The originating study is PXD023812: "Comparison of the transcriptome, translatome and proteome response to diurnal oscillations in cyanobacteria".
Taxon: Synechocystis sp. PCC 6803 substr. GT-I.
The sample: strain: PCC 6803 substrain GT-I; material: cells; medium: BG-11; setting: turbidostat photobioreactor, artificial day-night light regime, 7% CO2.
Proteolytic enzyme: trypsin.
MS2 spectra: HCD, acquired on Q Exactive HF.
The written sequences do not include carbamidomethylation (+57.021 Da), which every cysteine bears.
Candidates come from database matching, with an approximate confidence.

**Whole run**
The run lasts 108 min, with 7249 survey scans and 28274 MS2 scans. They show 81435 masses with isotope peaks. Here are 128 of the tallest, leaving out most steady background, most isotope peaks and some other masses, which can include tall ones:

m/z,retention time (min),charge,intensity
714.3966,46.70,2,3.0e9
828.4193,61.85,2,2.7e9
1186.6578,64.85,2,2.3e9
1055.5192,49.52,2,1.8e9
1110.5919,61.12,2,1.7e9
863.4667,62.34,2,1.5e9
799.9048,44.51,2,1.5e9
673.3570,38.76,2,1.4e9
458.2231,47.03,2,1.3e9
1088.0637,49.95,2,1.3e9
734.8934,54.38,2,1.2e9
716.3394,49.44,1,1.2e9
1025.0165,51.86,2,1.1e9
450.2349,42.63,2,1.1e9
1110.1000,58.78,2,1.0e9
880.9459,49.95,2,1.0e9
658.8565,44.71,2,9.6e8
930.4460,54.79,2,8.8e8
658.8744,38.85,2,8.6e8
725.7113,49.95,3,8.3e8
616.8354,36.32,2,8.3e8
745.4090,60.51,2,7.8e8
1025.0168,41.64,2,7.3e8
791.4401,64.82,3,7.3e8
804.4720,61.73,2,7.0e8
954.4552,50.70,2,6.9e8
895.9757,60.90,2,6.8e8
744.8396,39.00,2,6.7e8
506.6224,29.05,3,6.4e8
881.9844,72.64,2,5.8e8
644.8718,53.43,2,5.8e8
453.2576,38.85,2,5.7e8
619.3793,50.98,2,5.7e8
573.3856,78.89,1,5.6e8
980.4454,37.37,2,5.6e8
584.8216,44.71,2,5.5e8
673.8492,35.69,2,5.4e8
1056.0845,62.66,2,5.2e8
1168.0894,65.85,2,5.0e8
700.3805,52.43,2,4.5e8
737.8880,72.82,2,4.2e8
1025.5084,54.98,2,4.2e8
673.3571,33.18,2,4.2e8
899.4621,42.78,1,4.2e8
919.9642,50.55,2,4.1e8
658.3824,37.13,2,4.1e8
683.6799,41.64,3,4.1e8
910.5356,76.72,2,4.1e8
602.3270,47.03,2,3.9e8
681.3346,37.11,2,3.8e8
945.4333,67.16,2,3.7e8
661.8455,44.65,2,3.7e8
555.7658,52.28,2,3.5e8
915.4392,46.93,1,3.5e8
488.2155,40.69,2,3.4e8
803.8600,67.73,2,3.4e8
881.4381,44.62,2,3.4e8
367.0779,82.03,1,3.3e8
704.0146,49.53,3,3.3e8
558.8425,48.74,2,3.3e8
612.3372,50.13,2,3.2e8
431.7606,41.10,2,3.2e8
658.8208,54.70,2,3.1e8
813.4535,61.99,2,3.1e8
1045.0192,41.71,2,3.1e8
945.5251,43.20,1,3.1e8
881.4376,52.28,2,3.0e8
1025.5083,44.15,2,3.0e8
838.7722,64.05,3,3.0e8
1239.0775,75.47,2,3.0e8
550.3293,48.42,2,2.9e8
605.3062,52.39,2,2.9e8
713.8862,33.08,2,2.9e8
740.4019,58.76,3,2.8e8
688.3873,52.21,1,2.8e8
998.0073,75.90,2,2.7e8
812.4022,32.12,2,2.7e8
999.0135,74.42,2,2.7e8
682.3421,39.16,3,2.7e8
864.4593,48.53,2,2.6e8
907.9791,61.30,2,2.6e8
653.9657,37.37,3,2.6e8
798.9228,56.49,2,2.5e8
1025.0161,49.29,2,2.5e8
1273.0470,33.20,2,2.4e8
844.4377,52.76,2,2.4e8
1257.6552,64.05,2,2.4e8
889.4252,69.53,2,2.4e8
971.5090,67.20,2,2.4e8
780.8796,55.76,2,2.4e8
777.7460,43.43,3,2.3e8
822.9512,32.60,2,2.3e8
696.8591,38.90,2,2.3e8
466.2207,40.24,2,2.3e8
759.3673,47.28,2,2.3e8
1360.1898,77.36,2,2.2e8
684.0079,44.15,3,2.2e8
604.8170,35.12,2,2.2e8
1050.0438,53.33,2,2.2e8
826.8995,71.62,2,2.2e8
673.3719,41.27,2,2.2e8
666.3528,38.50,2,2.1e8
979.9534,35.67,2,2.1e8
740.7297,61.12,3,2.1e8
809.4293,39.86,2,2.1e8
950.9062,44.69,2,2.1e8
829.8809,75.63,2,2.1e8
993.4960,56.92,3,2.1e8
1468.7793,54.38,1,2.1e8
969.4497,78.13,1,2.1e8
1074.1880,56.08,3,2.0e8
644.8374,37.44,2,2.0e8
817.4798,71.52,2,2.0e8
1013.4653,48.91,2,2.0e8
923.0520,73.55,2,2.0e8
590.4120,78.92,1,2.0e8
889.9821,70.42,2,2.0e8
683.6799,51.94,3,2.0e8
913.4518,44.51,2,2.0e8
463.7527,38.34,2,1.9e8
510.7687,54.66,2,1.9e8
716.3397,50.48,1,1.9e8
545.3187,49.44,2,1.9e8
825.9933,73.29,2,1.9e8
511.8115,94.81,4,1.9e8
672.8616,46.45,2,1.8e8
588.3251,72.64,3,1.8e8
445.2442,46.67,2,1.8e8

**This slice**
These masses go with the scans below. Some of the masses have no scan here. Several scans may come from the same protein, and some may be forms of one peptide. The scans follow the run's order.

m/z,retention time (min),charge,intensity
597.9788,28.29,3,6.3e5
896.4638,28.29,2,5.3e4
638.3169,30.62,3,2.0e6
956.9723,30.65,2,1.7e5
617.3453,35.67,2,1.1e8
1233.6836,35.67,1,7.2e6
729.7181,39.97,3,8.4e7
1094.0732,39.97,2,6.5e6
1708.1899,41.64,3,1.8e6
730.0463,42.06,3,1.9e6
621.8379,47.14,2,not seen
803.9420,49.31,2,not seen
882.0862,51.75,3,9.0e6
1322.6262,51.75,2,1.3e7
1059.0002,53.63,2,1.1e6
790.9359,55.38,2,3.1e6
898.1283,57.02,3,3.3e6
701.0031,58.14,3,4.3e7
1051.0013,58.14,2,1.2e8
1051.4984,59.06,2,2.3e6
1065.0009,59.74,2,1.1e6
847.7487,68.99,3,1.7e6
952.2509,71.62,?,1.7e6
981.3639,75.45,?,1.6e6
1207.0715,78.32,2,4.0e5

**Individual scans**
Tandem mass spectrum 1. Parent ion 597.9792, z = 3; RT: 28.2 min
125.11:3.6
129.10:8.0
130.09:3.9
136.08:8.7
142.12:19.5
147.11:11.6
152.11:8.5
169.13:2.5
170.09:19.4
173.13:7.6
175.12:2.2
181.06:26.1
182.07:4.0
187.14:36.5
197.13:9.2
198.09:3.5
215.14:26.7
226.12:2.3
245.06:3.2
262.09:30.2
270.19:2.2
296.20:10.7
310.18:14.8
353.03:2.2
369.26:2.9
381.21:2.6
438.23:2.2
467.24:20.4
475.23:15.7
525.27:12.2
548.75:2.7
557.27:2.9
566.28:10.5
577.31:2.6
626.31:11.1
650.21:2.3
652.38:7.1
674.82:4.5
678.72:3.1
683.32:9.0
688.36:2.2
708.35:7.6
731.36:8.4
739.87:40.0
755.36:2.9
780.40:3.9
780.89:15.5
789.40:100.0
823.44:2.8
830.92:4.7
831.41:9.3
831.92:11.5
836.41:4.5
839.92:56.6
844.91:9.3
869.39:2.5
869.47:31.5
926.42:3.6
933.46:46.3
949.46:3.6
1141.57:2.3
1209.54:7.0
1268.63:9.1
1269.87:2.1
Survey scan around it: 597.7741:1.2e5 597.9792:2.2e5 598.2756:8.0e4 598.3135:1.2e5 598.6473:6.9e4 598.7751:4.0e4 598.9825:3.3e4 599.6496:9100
Fragment matches: 147.11 y1 +K, 310.18 y2 +Y, 381.21 y3 +A, 438.23 y4 +G, 525.27 y5 +S, 626.31 y6 +T, 755.36 y7 +E, 926.42 y9 +GN, 1209.54 y12 +PAD, 683.32 y13++ +R, 739.87 y14++ +I, 789.40 y15++ +V, 839.92 y16++ +T, 215.14 b2 +LT, 129.10 y1-H2O, 130.09 y1-NH3, 674.82 y13-NH3++, 731.36 y14-NH3++, 780.40 y15-H2O++, 780.89 y15-NH3++, 830.92 y16-H2O++, 831.41 y16-NH3++, 197.13 b2-H2O, 296.20 b3-H2O, 187.14 a2, 270.19 internal IR, 369.26 internal VIR, 136.08 Y immonium, 831.92 y16-NH3++ 13C
Peptide call: LTVIRPADGNETSGAYK [near certain]
From: Transketolase (tktA, P73282)

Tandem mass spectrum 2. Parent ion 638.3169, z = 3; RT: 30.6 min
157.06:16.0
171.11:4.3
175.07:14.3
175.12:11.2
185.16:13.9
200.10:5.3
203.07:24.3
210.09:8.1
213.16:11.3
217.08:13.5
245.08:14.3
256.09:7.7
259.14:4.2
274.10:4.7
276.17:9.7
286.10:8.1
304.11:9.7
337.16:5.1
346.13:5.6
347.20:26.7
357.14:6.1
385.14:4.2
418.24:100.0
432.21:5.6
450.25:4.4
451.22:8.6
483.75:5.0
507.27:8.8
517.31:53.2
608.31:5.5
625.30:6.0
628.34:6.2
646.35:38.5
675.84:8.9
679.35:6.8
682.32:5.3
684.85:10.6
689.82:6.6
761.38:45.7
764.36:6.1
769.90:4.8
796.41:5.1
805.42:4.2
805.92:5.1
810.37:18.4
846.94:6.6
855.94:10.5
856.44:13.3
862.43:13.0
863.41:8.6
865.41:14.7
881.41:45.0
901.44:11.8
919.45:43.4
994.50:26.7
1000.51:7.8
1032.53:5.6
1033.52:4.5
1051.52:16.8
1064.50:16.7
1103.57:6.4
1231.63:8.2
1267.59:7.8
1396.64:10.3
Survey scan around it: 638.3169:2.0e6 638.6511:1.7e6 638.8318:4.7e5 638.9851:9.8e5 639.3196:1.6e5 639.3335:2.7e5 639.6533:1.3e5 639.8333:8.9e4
Fragment matches: 175.12 y1 +R, 276.17 y2 +T, 347.20 y3 +A, 418.24 y4 +A, 517.31 y5 +V, 646.35 y6 +E, 761.38 y7 +D, 862.43 y8 +T, 919.45 y9 +G, 1032.53 y10 +L, 1103.57 y11 +A, 1231.63 y13 +GA, 684.85 y14++ +H, 769.90 y16++ +GI, 805.42 y17++ +A, 855.94 y18++ +T, 203.07 b2 +SD, 304.11 b3 +T, 682.32 b7, 810.37 b9 +GA, 881.41 b10 +A, 994.50 b11 +L, 1051.52 b12 +G, 1267.59 b14 +TD, 1396.64 b15 +E, 259.14 y2-NH3, 628.34 y6-H2O, 901.44 y9-H2O, 451.22 y9-H2O++, 675.84 y14-H2O++, 796.41 y17-H2O++, 846.94 y18-H2O++, 286.10 b3-H2O, 357.14 b4-H2O, 863.41 b10-H2O, 432.21 b10-H2O++, 625.30 b14-H2O++, 689.82 b15-H2O++, 175.07 a2, 171.11 internal GI, 200.10 internal GAA, 217.08 internal DT, 245.08 internal DE, 256.09 internal GTD-H2O, 274.10 internal GTD, 337.16 internal HGAA, 346.13 internal TDE, 805.92 y17++ 13C, 856.44 y18++ 13C
Peptide call: SDTAGIHGAALGTDEVAATR [near certain]
From: Transketolase (tktA, P73282)

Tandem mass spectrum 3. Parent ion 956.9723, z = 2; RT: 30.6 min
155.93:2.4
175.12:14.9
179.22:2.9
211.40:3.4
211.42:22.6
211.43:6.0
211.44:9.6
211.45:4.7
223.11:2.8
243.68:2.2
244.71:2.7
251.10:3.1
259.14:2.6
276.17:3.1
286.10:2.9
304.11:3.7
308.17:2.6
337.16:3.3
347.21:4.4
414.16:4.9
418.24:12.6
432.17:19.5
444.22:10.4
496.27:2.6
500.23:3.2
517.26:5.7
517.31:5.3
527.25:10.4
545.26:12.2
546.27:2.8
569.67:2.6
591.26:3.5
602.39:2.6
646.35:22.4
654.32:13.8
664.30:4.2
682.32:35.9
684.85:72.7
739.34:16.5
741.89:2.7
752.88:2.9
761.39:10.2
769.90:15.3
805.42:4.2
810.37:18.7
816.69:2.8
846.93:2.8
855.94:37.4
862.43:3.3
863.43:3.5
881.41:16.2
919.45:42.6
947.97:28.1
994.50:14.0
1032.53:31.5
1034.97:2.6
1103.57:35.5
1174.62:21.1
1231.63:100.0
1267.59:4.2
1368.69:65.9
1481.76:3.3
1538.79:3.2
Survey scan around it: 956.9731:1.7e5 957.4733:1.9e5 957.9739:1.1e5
The same neutral mass as scan 2, in a different charge state and at about the same time. Recurring here: scan 2's y9, y10, y11, y13, y14++, y16++, y17++ and y18++.
Fragment matches: 175.12 y1 +R, 276.17 y2 +T, 347.21 y3 +A, 418.24 y4 +A, 517.31 y5 +V, 646.35 y6 +E, 761.39 y7 +D, 862.43 y8 +T, 919.45 y9 +G, 1032.53 y10 +L, 1103.57 y11 +A, 1174.62 y12 +A, 1231.63 y13 +G, 1368.69 y14 +H, 684.85 y14++, 1481.76 y15 +I, 1538.79 y16 +G, 769.90 y16++, 805.42 y17++ +A, 855.94 y18++ +T, 304.11 b3 +SDT, 432.17 b5 +AG, 545.26 b6 +I, 682.32 b7 +H, 739.34 b8 +G, 810.37 b9 +A, 881.41 b10 +A, 994.50 b11 +L, 1267.59 b14 +GTD, 259.14 y2-NH3, 846.93 y18-H2O++, 286.10 b3-H2O, 414.16 b5-H2O, 527.25 b6-H2O, 664.30 b7-H2O, 517.26 a6, 654.32 a7, 947.97 precursor-H2O++, 308.17 internal GIH, 337.16 internal HGAA, 863.43 y8 13C
Peptide call: SDTAGIHGAALGTDEVAATR [near certain]
From: Transketolase (tktA, P73282)

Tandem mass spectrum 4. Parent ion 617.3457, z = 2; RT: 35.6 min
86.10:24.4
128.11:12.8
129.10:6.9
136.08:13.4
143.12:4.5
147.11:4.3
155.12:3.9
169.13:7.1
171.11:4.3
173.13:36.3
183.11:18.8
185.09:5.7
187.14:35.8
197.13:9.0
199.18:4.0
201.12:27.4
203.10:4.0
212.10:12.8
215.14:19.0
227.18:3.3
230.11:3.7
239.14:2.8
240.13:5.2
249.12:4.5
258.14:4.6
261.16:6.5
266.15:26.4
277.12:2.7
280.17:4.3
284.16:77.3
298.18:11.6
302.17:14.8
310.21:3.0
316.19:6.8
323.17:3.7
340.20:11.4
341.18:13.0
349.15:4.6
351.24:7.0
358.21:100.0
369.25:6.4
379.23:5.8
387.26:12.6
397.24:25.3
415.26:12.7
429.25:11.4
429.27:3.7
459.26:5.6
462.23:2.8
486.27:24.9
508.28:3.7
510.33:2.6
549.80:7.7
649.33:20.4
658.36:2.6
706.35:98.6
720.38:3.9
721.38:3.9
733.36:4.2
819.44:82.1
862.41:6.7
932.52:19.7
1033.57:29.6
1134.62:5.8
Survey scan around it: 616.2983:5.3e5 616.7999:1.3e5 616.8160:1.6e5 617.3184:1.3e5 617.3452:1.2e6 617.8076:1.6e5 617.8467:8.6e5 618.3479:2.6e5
Fragment matches: 147.11 y1 +K, 261.16 y2 +N, 358.21 y3 +P, 429.25 y4 +A, 486.27 y5 +G, 649.33 y6 +Y, 706.35 y7 +G, 819.44 y8 +I, 932.52 y9 +I, 1033.57 y10 +T, 1134.62 y11 +T, 201.12 b2 +VT, 302.17 b3 +T, 415.26 b4 +I, 129.10 y1-H2O, 340.20 y3-H2O, 341.18 y3-NH3, 508.28 y10-H2O++, 183.11 b2-H2O, 284.16 b3-H2O, 397.24 b4-H2O, 510.33 b5-H2O, 173.13 a2, 387.26 a4, 143.12 internal IG-CO, 171.11 internal IG, 185.09 internal TT-H2O, 187.14 internal TI-CO, 197.13 internal TI-H2O, 199.18 internal II-CO, 203.10 internal TT, 212.10 internal PN, 215.14 internal TI, 227.18 internal II, 298.18 internal TTI-H2O, 316.19 internal TTI, 349.15 internal GYGA, 429.27 internal TTII, 86.10 L/I immonium, 136.08 Y immonium
Peptide call: VTTIIGYGAPNK [near certain]
From: Transketolase (tktA, P73282)

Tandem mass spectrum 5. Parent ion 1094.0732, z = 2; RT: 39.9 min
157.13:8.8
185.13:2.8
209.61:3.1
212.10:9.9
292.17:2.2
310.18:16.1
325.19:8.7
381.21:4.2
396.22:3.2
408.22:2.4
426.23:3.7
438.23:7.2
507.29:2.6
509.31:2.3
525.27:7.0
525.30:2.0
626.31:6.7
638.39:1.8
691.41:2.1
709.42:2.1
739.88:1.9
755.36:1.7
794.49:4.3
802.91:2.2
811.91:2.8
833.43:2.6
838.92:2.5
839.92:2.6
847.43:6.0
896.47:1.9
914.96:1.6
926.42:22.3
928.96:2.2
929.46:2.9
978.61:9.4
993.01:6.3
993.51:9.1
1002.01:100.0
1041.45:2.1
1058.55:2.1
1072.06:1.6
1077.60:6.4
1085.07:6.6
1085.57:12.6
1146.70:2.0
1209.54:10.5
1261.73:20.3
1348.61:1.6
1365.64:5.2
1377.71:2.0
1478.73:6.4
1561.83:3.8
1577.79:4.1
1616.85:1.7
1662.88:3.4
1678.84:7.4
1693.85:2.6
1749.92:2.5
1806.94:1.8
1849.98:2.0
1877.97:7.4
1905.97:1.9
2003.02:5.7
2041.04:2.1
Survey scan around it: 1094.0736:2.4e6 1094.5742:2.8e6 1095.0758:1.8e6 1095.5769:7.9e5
Against scan 1, this peptide measures about 395.22 Da heavier. Recurring here: scan 1's y3, y4, y5, y6, y7, y9, y12 and y16++.
Fragment matches: 310.18 y2 +YK, 381.21 y3 +A, 438.23 y4 +G, 525.27 y5 +S, 626.31 y6 +T, 755.36 y7 +E, 926.42 y9 +GN, 1041.45 y10 +D, 1209.54 y12 +PA, 1365.64 y13 +R, 1478.73 y14 +I, 1577.79 y15 +V, 1678.84 y16 +T, 839.92 y16++, 896.47 y17++ +L, 1905.97 y18 +N, 2003.02 y19 +P, 1002.01 y19++, 1058.55 y20++ +I, 185.13 b2 +AI, 396.22 b4 +PN, 509.31 b5 +L, 709.42 b7 +TV, 978.61 b9 +IR, 1146.70 b11 +PA, 1261.73 b12 +D, 1561.83 b15 +GNE, 1662.88 b16 +T, 1749.92 b17 +S, 1806.94 b18 +G, 1877.97 b19 +A, 2041.04 b20 +Y, 292.17 y2-H2O, 1348.61 y13-NH3, 993.01 y19-H2O++, 993.51 y19-NH3++, 691.41 b7-H2O, 157.13 a2, 1849.98 a19, 1085.07 precursor-H2O++, 1085.57 precursor-NH3++, 212.10 internal PN, 325.19 internal IPN, 426.23 internal PNLT, 525.30 internal PNLTV, 638.39 internal PNLTVI
Peptide call: AIPNLTVIRPADGNETSGAYK [near certain]
From: Transketolase (tktA, P73282)

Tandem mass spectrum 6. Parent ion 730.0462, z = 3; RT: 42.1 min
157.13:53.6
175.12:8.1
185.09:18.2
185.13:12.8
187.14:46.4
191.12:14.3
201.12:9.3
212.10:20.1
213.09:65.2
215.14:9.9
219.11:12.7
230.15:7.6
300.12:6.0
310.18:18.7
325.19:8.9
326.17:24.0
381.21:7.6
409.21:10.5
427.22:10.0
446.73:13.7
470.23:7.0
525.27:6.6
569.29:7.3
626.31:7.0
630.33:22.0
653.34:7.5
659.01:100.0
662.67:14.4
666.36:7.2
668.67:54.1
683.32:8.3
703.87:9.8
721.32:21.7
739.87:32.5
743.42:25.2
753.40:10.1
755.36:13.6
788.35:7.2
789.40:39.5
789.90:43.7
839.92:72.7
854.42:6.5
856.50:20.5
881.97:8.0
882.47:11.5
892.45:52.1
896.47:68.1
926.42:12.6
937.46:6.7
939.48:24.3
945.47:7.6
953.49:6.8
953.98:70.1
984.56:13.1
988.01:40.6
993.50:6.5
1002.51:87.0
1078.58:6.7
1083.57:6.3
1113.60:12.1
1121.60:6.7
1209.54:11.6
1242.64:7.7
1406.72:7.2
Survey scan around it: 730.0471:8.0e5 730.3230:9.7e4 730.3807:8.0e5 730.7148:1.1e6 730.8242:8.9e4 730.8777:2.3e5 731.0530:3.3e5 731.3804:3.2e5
Against scan 5, this peptide measures about 0.98 Da heavier. The peaks in common include that scan's y3, y5, y6, y7, y9, y12, y16++ and y17++. Moved by the same mass, divided by the ion's charge: that scan's y19++ to 1002.51.
Fragment matches: 310.18 y2 +YK, 381.21 y3 +A, 525.27 y5 +SG, 626.31 y6 +T, 755.36 y7 +E, 926.42 y9 +GN, 1209.54 y12 +PAD, 683.32 y13++ +R, 739.87 y14++ +I, 789.40 y15++ +V, 839.92 y16++ +T, 896.47 y17++ +L, 953.98 y18++ +N[Deamidated], 1002.51 y19++ +P, 668.67 y19+++, 185.13 b2 +AI, 945.47 y18-NH3++, 993.50 y19-H2O++, 157.13 a2, 326.17 internal IPN[Deamidated], 427.22 internal PN[Deamidated]LT, 789.90 y15++ 13C
Peptide call: AIPN[Deamidated]LTVIRPADGNETSGAYK [very likely]
From: Transketolase (tktA, P73282)

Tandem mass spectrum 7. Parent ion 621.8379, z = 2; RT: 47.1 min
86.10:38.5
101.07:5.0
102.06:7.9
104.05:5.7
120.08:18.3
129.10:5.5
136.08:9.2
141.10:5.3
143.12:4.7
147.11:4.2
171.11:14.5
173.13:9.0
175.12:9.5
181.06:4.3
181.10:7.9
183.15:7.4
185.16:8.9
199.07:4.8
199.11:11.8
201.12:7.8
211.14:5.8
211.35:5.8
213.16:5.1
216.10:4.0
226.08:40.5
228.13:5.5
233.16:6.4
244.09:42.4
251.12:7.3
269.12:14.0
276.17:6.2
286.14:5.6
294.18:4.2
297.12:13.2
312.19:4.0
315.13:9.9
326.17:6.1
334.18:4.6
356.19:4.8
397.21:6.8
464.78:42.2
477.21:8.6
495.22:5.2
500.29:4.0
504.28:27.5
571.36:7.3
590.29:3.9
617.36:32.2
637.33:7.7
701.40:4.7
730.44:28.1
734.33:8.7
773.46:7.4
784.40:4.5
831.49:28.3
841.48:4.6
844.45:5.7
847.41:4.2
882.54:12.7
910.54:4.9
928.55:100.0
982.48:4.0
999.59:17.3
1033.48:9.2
Fragment matches: 175.12 y1 +R, 276.17 y2 +T, 504.28 y4 +S[Formyl]L, 617.36 y5 +L, 730.44 y6 +L, 831.49 y7 +T, 928.55 y8 +P, 464.78 y8++, 999.59 y9 +A, 500.29 y9++, 244.09 b2 +EN, 315.13 b3 +A, 910.54 y8-H2O, 226.08 b2-H2O, 297.12 b3-H2O, 495.22 b5-H2O, 102.06 a1, 216.10 a2, 171.11 internal PT-CO, 181.10 internal PT-H2O, 199.11 internal PT, 294.18 internal PTL-H2O, 312.19 internal PTL, 86.10 L/I immonium
Peptide call: ENAPTLLS[Formyl]LTR [likely] or ENAPTLLSLT[Formyl]R [long shot]
From: Transketolase (tktA, P73282)

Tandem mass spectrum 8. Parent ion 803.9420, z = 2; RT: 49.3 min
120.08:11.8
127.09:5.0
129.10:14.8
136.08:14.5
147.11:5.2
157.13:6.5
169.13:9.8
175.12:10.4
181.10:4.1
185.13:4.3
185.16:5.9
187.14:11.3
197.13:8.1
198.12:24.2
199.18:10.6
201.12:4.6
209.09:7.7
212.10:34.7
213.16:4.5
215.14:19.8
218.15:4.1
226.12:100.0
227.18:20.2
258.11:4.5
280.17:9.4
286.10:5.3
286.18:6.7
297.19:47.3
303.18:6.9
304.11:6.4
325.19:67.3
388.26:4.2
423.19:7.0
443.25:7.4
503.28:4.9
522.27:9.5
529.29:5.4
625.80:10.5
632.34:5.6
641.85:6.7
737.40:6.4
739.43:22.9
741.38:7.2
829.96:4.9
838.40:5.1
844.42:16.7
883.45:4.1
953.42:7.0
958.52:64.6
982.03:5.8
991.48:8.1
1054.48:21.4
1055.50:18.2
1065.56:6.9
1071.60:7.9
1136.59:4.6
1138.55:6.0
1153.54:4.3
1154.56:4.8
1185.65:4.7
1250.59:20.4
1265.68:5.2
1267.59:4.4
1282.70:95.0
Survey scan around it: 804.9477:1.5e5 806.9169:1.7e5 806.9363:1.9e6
Fragment matches: 147.11 y1 +K, 218.15 y2 +A, 388.26 y4 +AV, 503.28 y5 +D, 958.52 y10, 1071.60 y11 +L, 1185.65 y12 +N, 1282.70 y13 +P, 641.85 y13++, 226.12 b2 +[Delta:H(2)C(2)]-QA, 325.19 b3 +V, 129.10 y1-H2O, 201.12 y2-NH3, 1265.68 y13-NH3, 209.09 b2-NH3, 632.34 b6-NH3, 127.09 a1, 198.12 a2, 297.19 a3, 169.13 internal VP-CO, 197.13 internal VP, 212.10 internal PN
Peptide call: [Delta:H(2)C(2)]-QAVPNLPGTSIDAVAK [very likely]
From: Transketolase (tktA, P73282)

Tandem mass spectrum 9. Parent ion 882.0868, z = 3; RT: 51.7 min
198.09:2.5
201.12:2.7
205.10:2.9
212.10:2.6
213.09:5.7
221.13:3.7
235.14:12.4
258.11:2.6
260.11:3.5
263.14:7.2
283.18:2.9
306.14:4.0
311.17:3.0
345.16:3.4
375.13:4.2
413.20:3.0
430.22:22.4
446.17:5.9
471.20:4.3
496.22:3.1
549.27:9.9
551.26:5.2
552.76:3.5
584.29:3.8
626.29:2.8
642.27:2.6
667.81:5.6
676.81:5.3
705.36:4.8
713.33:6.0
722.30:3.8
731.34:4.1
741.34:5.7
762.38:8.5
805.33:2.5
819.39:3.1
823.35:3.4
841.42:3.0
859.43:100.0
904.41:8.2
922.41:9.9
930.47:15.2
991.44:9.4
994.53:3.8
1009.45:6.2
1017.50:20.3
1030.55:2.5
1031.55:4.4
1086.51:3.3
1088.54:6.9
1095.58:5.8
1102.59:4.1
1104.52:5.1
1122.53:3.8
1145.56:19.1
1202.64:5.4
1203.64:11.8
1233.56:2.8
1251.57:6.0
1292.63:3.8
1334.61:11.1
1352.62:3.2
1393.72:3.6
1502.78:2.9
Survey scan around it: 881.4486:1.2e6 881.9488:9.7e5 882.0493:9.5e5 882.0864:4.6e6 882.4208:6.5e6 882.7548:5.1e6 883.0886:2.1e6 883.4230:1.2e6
Fragment matches: 549.27 y4, 705.36 y6 +GV, 762.38 y7 +G, 859.43 y8 +P, 430.22 y8++, 930.47 y9 +A, 1017.50 y10 +S, 1088.54 y11 +A, 1145.56 y12 +G, 1292.63 y13 +F, 263.14 b2 +YV, 722.30 b7, 823.35 b8 +T, 922.41 b9 +V, 1009.45 b10 +S, 1122.53 b11 +I, 1251.57 b12 +E, 1352.62 b13 +T, 841.42 y8-H2O, 805.33 b8-H2O, 904.41 b9-H2O, 991.44 b10-H2O, 1104.52 b11-H2O, 1233.56 b12-H2O, 1334.61 b13-H2O, 235.14 a2, 201.12 internal TV, 205.10 internal FG, 212.10 internal PGG, 306.14 internal TFG, 311.17 internal PGGV, 471.20 internal PGGVC, 584.29 internal PGGVCL
Peptide call: YVGTEGDTVSIETFGASAPGGVCLEK [near certain]
From: Transketolase (tktA, P73282)
Likely interfering peptide: MQDAITAVINSADVQGK, charge 2, m/z 880.95; its peaks: 260.11 b2, 375.13 b3, 446.17 b4, 731.34 b7, 1030.55 y10, 1202.64 y12

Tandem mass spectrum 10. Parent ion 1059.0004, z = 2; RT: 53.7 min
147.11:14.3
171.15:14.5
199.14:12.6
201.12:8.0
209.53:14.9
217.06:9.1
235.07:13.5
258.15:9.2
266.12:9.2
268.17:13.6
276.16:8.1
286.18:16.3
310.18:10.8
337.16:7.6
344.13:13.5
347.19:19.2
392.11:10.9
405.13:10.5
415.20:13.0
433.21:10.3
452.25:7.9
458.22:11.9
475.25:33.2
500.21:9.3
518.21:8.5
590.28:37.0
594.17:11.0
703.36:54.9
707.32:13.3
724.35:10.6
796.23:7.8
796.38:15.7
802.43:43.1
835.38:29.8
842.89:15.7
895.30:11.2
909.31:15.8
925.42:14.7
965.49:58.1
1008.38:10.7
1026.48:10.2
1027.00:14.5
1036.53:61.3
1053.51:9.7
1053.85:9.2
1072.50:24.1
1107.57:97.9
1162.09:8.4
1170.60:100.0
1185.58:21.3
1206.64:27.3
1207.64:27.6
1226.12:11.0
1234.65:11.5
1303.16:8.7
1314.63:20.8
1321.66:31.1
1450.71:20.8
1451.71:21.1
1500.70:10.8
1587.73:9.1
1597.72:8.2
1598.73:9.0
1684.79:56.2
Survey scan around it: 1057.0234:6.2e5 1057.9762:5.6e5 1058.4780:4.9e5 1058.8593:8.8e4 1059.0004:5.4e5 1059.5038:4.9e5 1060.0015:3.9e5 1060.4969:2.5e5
Fragment matches: 147.11 y1 +K, 310.18 y2 +Y, 452.25 y4 +AA, 796.38 y7 +TQD, 925.42 y8 +E, 1072.50 y9 +F, 1185.58 y10 +L, 1314.63 y11 +E, 1500.70 y12 +W, 1587.73 y13 +S, 1684.79 y14 +P, 842.89 y14++, 199.14 b2 +VV, 286.18 b3 +S, 433.21 b4 +M[Oxidation], 268.17 b3-H2O, 415.20 b4-H2O, 171.15 a2, 1027.00 precursor-CH4SO++
Peptide call: VVSM[Oxidation]PSWELFETQDAAYK [near certain]
From: Transketolase (tktA, P73282)
Likely interfering peptide: ISDSDM[Oxidation]EDVAAYVLDQAEK, charge 2, m/z 1057.98; its peaks: 201.12 b2, 276.16 y2, 347.19 y3, 475.25 y4, 518.21 b5, 590.28 y5, 703.36 y6, 802.43 y7, 909.31 b8, 965.49 y8, 1008.38 b9, 1036.53 y9, 1107.57 y10, 1206.64 y11, 1321.66 y12, 1450.71 y13

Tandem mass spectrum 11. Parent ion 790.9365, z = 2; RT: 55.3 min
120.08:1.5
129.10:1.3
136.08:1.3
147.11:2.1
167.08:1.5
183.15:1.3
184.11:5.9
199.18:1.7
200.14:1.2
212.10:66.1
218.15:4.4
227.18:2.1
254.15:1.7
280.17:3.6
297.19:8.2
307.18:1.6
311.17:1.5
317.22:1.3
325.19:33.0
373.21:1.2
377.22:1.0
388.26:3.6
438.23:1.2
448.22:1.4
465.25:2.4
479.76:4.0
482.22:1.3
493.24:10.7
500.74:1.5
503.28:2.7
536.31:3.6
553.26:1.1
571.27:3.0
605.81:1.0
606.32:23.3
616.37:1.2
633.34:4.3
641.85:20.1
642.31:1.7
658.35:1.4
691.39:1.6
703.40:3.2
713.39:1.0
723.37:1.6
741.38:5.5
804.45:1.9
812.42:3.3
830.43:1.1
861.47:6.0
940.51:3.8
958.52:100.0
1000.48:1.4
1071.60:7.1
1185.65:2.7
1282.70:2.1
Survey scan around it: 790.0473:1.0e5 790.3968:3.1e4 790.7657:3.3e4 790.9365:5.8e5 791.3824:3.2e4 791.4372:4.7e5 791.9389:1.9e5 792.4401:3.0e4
Relative to scan 8, the neutral mass is about 26.01 Da lighter. Shared peaks include that scan's y2, y4, y5, y10, y11, y12, y13 and y13++.
Fragment matches: 147.11 y1 +K, 218.15 y2 +A, 317.22 y3 +V, 388.26 y4 +A, 503.28 y5 +D, 616.37 y6 +I, 703.40 y7 +S, 804.45 y8 +T, 861.47 y9 +G, 958.52 y10 +P, 479.76 y10++, 1071.60 y11 +L, 536.31 y11++, 1185.65 y12 +N, 1282.70 y13 +P, 641.85 y13++, 691.39 y14++ +V, 129.10 y1-H2O, 200.14 y2-H2O, 940.51 y10-H2O, 633.34 y13-NH3++, 493.24 b5-NH3, 606.32 b6-NH3, 184.11 internal PN-CO, 212.10 internal PN, 311.17 internal VPN, 325.19 internal PNL, 571.27 internal PGTSID
Peptide call: QAVPNLPGTSIDAVAK [near certain]
From: Transketolase (tktA, P73282)

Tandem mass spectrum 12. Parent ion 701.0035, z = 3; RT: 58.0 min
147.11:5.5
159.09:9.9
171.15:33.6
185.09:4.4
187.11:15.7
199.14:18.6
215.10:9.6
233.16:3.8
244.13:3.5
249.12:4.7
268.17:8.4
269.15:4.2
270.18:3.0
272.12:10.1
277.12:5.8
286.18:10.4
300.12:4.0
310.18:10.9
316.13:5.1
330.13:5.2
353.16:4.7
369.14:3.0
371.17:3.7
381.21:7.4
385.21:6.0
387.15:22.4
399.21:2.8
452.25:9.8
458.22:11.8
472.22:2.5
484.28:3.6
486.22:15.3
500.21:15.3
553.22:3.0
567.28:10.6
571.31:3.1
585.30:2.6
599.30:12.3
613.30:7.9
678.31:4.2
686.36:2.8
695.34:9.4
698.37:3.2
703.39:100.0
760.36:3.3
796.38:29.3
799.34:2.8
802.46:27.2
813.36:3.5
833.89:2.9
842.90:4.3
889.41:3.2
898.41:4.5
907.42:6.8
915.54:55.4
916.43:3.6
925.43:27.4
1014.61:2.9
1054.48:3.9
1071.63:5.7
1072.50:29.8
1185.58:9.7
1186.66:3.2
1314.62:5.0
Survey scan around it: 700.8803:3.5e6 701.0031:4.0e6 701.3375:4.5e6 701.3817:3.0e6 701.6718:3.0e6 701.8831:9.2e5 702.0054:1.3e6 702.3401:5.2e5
Relative to scan 10, the neutral mass is about 16.00 Da lighter. Recurring here: that scan's y2, y4, y7, y8, y9, y10, y11 and y14++.
Fragment matches: 147.11 y1 +K, 310.18 y2 +Y, 381.21 y3 +A, 452.25 y4 +A, 567.28 y5 +D, 695.34 y6 +Q, 796.38 y7 +T, 925.43 y8 +E, 1072.50 y9 +F, 1185.58 y10 +L, 1314.62 y11 +E, 842.90 y14++ +PSW, 199.14 b2 +VV, 286.18 b3 +S, 916.43 b8, 678.31 y6-NH3, 907.42 y8-H2O, 1054.48 y9-H2O, 833.89 y14-H2O++, 268.17 b3-H2O, 399.21 b4-H2O, 898.41 b8-H2O, 171.15 a2, 316.13 internal SMP, 353.16 internal PSW-H2O, 371.17 internal PSW, 500.21 internal PSWE, 613.30 internal PSWEL, 760.36 internal PSWELF, 159.09 W immonium
Peptide call: VVSMPSWELFETQDAAYK [near certain]
From: Transketolase (tktA, P73282)

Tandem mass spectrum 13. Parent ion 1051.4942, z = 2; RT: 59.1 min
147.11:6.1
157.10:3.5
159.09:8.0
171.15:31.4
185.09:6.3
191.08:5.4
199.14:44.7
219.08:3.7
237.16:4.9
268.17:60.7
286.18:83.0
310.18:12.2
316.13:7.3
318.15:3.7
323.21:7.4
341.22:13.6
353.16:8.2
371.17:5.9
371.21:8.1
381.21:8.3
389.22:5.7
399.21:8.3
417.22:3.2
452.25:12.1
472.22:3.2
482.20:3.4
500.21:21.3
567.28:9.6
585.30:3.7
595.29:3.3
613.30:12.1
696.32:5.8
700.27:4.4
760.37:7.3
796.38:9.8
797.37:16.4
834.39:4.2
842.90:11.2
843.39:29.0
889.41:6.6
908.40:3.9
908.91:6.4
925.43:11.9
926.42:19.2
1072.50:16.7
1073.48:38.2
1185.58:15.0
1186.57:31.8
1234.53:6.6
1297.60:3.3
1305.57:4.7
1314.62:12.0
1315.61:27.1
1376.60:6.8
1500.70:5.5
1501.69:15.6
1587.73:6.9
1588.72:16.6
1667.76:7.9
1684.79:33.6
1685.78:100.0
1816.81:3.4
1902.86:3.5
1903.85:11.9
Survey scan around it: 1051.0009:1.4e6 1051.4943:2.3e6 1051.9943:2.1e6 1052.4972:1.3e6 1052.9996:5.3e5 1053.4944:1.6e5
Against scan 12, this peptide measures about 0.99 Da heavier. Shared peaks include that scan's b2, b3, y1, y2, y3, y4 and y5. Moved by the same mass: scan 12's y6 to 696.32, y7 to 797.37, y8 to 926.42, y9 to 1073.48, y10 to 1186.57.
Fragment matches: 147.11 y1 +K, 310.18 y2 +Y, 381.21 y3 +A, 452.25 y4 +A, 567.28 y5 +D, 696.32 y6 +Q[Deamidated], 797.37 y7 +T, 926.42 y8 +E, 1073.48 y9 +F, 1186.57 y10 +L, 1315.61 y11 +E, 1501.69 y12 +W, 1588.72 y13 +S, 1685.78 y14 +P, 843.39 y14++, 1816.81 y15 +M, 908.91 y15++, 1903.85 y16 +S, 199.14 b2 +VV, 286.18 b3 +S, 417.22 b4 +M, 908.40 y8-H2O, 1297.60 y11-H2O, 1667.76 y14-H2O, 834.39 y14-H2O++, 268.17 b3-H2O, 399.21 b4-H2O, 171.15 a2, 389.22 a4, 157.10 internal PS-CO, 185.09 internal PS, 191.08 internal SM-CO, 219.08 internal SM, 316.13 internal WE, 318.15 internal VSM, 353.16 internal PSW-H2O, 371.17 internal PSW, 500.21 internal PSWE, 613.30 internal PSWEL, 760.37 internal PSWELF, 159.09 W immonium
Peptide call: VVSMPSWELFETQ[Deamidated]DAAYK [near certain]
From: Transketolase (tktA, P73282)

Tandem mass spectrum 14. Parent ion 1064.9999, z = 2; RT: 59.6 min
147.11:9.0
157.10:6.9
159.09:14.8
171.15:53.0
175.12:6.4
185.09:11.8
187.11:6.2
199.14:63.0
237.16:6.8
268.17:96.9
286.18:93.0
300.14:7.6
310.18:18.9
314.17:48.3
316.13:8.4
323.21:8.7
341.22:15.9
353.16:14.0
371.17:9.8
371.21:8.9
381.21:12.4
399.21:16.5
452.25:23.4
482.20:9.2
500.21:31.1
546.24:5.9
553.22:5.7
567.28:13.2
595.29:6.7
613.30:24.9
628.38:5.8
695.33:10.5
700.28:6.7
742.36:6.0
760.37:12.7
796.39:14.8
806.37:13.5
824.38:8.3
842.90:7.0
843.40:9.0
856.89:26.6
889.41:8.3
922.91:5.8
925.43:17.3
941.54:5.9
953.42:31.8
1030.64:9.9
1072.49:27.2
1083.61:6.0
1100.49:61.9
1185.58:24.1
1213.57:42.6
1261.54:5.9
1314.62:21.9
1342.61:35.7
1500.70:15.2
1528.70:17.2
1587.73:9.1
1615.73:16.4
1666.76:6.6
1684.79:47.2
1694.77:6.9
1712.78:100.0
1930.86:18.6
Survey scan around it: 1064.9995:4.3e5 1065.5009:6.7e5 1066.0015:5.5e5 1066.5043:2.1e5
Compared with scan 12, this peptide measures about 28.00 Da heavier. Shared peaks include that scan's b2, b3, y1, y2, y3, y4, y5 and y6. Shifted by that mass: that scan's y7 to 824.38, y8 to 953.42, y9 to 1100.49, y10 to 1213.57, y11 to 1342.61.
Fragment matches: 147.11 y1 +K, 310.18 y2 +Y, 381.21 y3 +A, 452.25 y4 +A, 567.28 y5 +D, 695.33 y6 +Q, 824.38 y7 +T[Formyl], 953.42 y8 +E, 1100.49 y9 +F, 1213.57 y10 +L, 1342.61 y11 +E, 1528.70 y12 +W, 1615.73 y13 +S, 1712.78 y14 +P, 856.89 y14++, 1930.86 y16 +SM, 199.14 b2 +VV, 286.18 b3 +S, 806.37 y7-H2O, 1694.77 y14-H2O, 268.17 b3-H2O, 399.21 b4-H2O, 171.15 a2, 157.10 internal PS-CO, 185.09 internal PS, 187.11 internal VS, 316.13 internal WE, 353.16 internal PSW-H2O, 371.17 internal PSW, 500.21 internal PSWE, 613.30 internal PSWEL, 760.37 internal PSWELF, 159.09 W immonium
Peptide call: VVSMPSWELFET[Formyl]QDAAYK [likely] or VVSMPS[Formyl]WELFETQDAAYK [long shot]
From: Transketolase (tktA, P73282)

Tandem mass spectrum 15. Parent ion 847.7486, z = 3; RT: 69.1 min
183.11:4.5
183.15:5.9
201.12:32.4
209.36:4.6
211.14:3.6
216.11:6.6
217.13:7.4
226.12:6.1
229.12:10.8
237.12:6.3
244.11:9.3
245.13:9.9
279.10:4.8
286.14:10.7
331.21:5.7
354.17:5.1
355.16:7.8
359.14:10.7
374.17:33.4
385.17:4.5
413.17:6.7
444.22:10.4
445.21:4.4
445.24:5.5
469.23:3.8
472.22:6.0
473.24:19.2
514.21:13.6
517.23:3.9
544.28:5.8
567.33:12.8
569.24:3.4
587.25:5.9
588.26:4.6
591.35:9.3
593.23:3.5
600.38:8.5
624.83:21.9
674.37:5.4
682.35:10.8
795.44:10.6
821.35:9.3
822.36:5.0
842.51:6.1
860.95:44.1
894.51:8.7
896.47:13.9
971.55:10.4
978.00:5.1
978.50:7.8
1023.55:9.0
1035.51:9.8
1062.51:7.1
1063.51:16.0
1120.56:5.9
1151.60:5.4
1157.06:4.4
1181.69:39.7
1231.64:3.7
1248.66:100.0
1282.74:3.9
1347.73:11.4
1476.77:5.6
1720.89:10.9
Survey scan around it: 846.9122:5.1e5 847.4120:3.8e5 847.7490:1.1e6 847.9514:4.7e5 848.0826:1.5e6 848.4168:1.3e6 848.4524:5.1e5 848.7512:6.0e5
Fragment matches: 567.33 y4, 682.35 y5 +D, 795.44 y6 +L, 894.51 y7 +V, 1023.55 y8 +E, 1151.60 y9 +Q, 1248.66 y10 +P, 624.83 y10++, 1347.73 y11 +V, 674.37 y11++, 1476.77 y12 +E, 1720.89 y14 +PF, 860.95 y14++, 896.47 y15++ +A, 978.00 y16++ +Y, 1035.51 y17++ +D, 1157.06 y19++ +GW, 229.12 b2 +N[Deamidated]L, 286.14 b3 +G, 472.22 b4 +W, 587.25 b5 +D, 821.35 b7 +YA, 1231.64 y10-NH3, 569.24 b5-H2O, 201.12 a2, 444.22 a4, 216.11 internal GW-CO, 217.13 internal PF-CO, 226.12 internal PQ, 244.11 internal GW, 245.13 internal PF, 279.10 internal DY, 355.16 internal PQE, 359.14 internal GWD, 374.17 internal PFE, 445.21 internal APFE, 473.24 internal PFEV, 978.50 y16++ 13C
Peptide call: N[Deamidated]LGWDYAPFEVPQEVLDYTRK [near certain]
From: Transketolase (tktA, P73282)

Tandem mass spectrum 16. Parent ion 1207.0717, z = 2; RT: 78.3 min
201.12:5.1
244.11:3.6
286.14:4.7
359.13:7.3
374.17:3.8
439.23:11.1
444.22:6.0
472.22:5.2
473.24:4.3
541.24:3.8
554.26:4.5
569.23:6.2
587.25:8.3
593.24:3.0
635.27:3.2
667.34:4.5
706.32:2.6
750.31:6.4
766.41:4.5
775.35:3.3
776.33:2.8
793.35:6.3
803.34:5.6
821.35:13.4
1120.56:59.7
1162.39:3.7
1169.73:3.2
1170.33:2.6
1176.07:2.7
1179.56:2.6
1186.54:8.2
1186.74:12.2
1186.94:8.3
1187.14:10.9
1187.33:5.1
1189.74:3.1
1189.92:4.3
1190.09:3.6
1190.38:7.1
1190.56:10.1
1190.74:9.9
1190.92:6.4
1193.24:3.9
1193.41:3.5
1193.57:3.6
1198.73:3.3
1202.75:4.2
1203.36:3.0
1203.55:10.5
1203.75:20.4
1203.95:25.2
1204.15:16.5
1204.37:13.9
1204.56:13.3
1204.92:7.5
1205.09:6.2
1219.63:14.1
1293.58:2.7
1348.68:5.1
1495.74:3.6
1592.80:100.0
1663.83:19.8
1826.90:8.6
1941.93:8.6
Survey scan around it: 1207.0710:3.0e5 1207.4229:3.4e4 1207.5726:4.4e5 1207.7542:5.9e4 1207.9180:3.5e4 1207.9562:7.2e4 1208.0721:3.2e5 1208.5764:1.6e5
Against scan 15, this peptide measures about 128.10 Da lighter. Recurring here: that scan's b3, b4, b5 and b7. Moved by the same mass: that scan's y4 to 439.23 (y3 here), y5 to 554.26 (y4 here), y6 to 667.34 (y5 here), y7 to 766.41 (y6 here), y10 to 1120.56 (y9 here).
Fragment matches: 439.23 y3 +YTR, 554.26 y4 +D, 667.34 y5 +L, 766.41 y6 +V, 1120.56 y9 +PQE, 1219.63 y10 +V, 1348.68 y11 +E, 1495.74 y12 +F, 1592.80 y13 +P, 1663.83 y14 +A, 1826.90 y15 +Y, 1941.93 y16 +D, 286.14 b3 +N[Deamidated]LG, 472.22 b4 +W, 587.25 b5 +D, 750.31 b6 +Y, 821.35 b7 +A, 1293.58 b11, 569.23 b5-H2O, 803.34 b7-H2O, 201.12 a2, 444.22 a4, 793.35 a7, 244.11 internal GW, 359.13 internal GWD, 374.17 internal PFE, 473.24 internal PFEV
Peptide call: N[Deamidated]LGWDYAPFEVPQEVLDYTR [near certain]
From: Transketolase (tktA, P73282)

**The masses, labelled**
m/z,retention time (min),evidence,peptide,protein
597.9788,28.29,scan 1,LTVIRPADGNETSGAYK,tktA
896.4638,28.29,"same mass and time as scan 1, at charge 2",LTVIRPADGNETSGAYK,tktA
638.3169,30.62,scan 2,SDTAGIHGAALGTDEVAATR,tktA
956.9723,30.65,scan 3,SDTAGIHGAALGTDEVAATR,tktA
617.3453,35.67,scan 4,VTTIIGYGAPNK,tktA
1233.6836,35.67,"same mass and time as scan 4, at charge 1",VTTIIGYGAPNK,tktA
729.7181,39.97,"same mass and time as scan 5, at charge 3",AIPNLTVIRPADGNETSGAYK,tktA
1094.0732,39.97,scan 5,AIPNLTVIRPADGNETSGAYK,tktA
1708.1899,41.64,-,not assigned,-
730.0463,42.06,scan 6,AIPN[Deamidated]LTVIRPADGNETSGAYK,tktA
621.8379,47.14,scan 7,ENAPTLLS[Formyl]LTR (site uncertain),tktA
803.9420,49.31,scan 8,[Delta:H(2)C(2)]-QAVPNLPGTSIDAVAK,tktA
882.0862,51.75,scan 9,YVGTEGDTVSIETFGASAPGGVCLEK,tktA
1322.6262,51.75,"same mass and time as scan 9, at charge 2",YVGTEGDTVSIETFGASAPGGVCLEK,tktA
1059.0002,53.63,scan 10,VVSM[Oxidation]PSWELFETQDAAYK,tktA
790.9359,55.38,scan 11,QAVPNLPGTSIDAVAK,tktA
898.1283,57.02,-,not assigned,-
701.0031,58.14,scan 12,VVSMPSWELFETQDAAYK,tktA
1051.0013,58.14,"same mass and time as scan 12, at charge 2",VVSMPSWELFETQDAAYK,tktA
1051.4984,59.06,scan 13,VVSMPSWELFETQ[Deamidated]DAAYK,tktA
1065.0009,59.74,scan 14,VVSMPSWELFET[Formyl]QDAAYK (site uncertain),tktA
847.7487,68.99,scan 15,N[Deamidated]LGWDYAPFEVPQEVLDYTRK,tktA
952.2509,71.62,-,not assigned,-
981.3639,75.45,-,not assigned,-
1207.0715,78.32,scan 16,N[Deamidated]LGWDYAPFEVPQEVLDYTR,tktA

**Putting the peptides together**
- Scans 1, 2, 3, 4, 5, 6, 7, 8, 9, 10, 11, 12, 13, 14, 15 and 16: 10 peptides of Transketolase (tktA, P73282). These scans cover residues 250-281, 283-303, 490-510, 518-544, 586-603 and 628-653 of its 670 residues.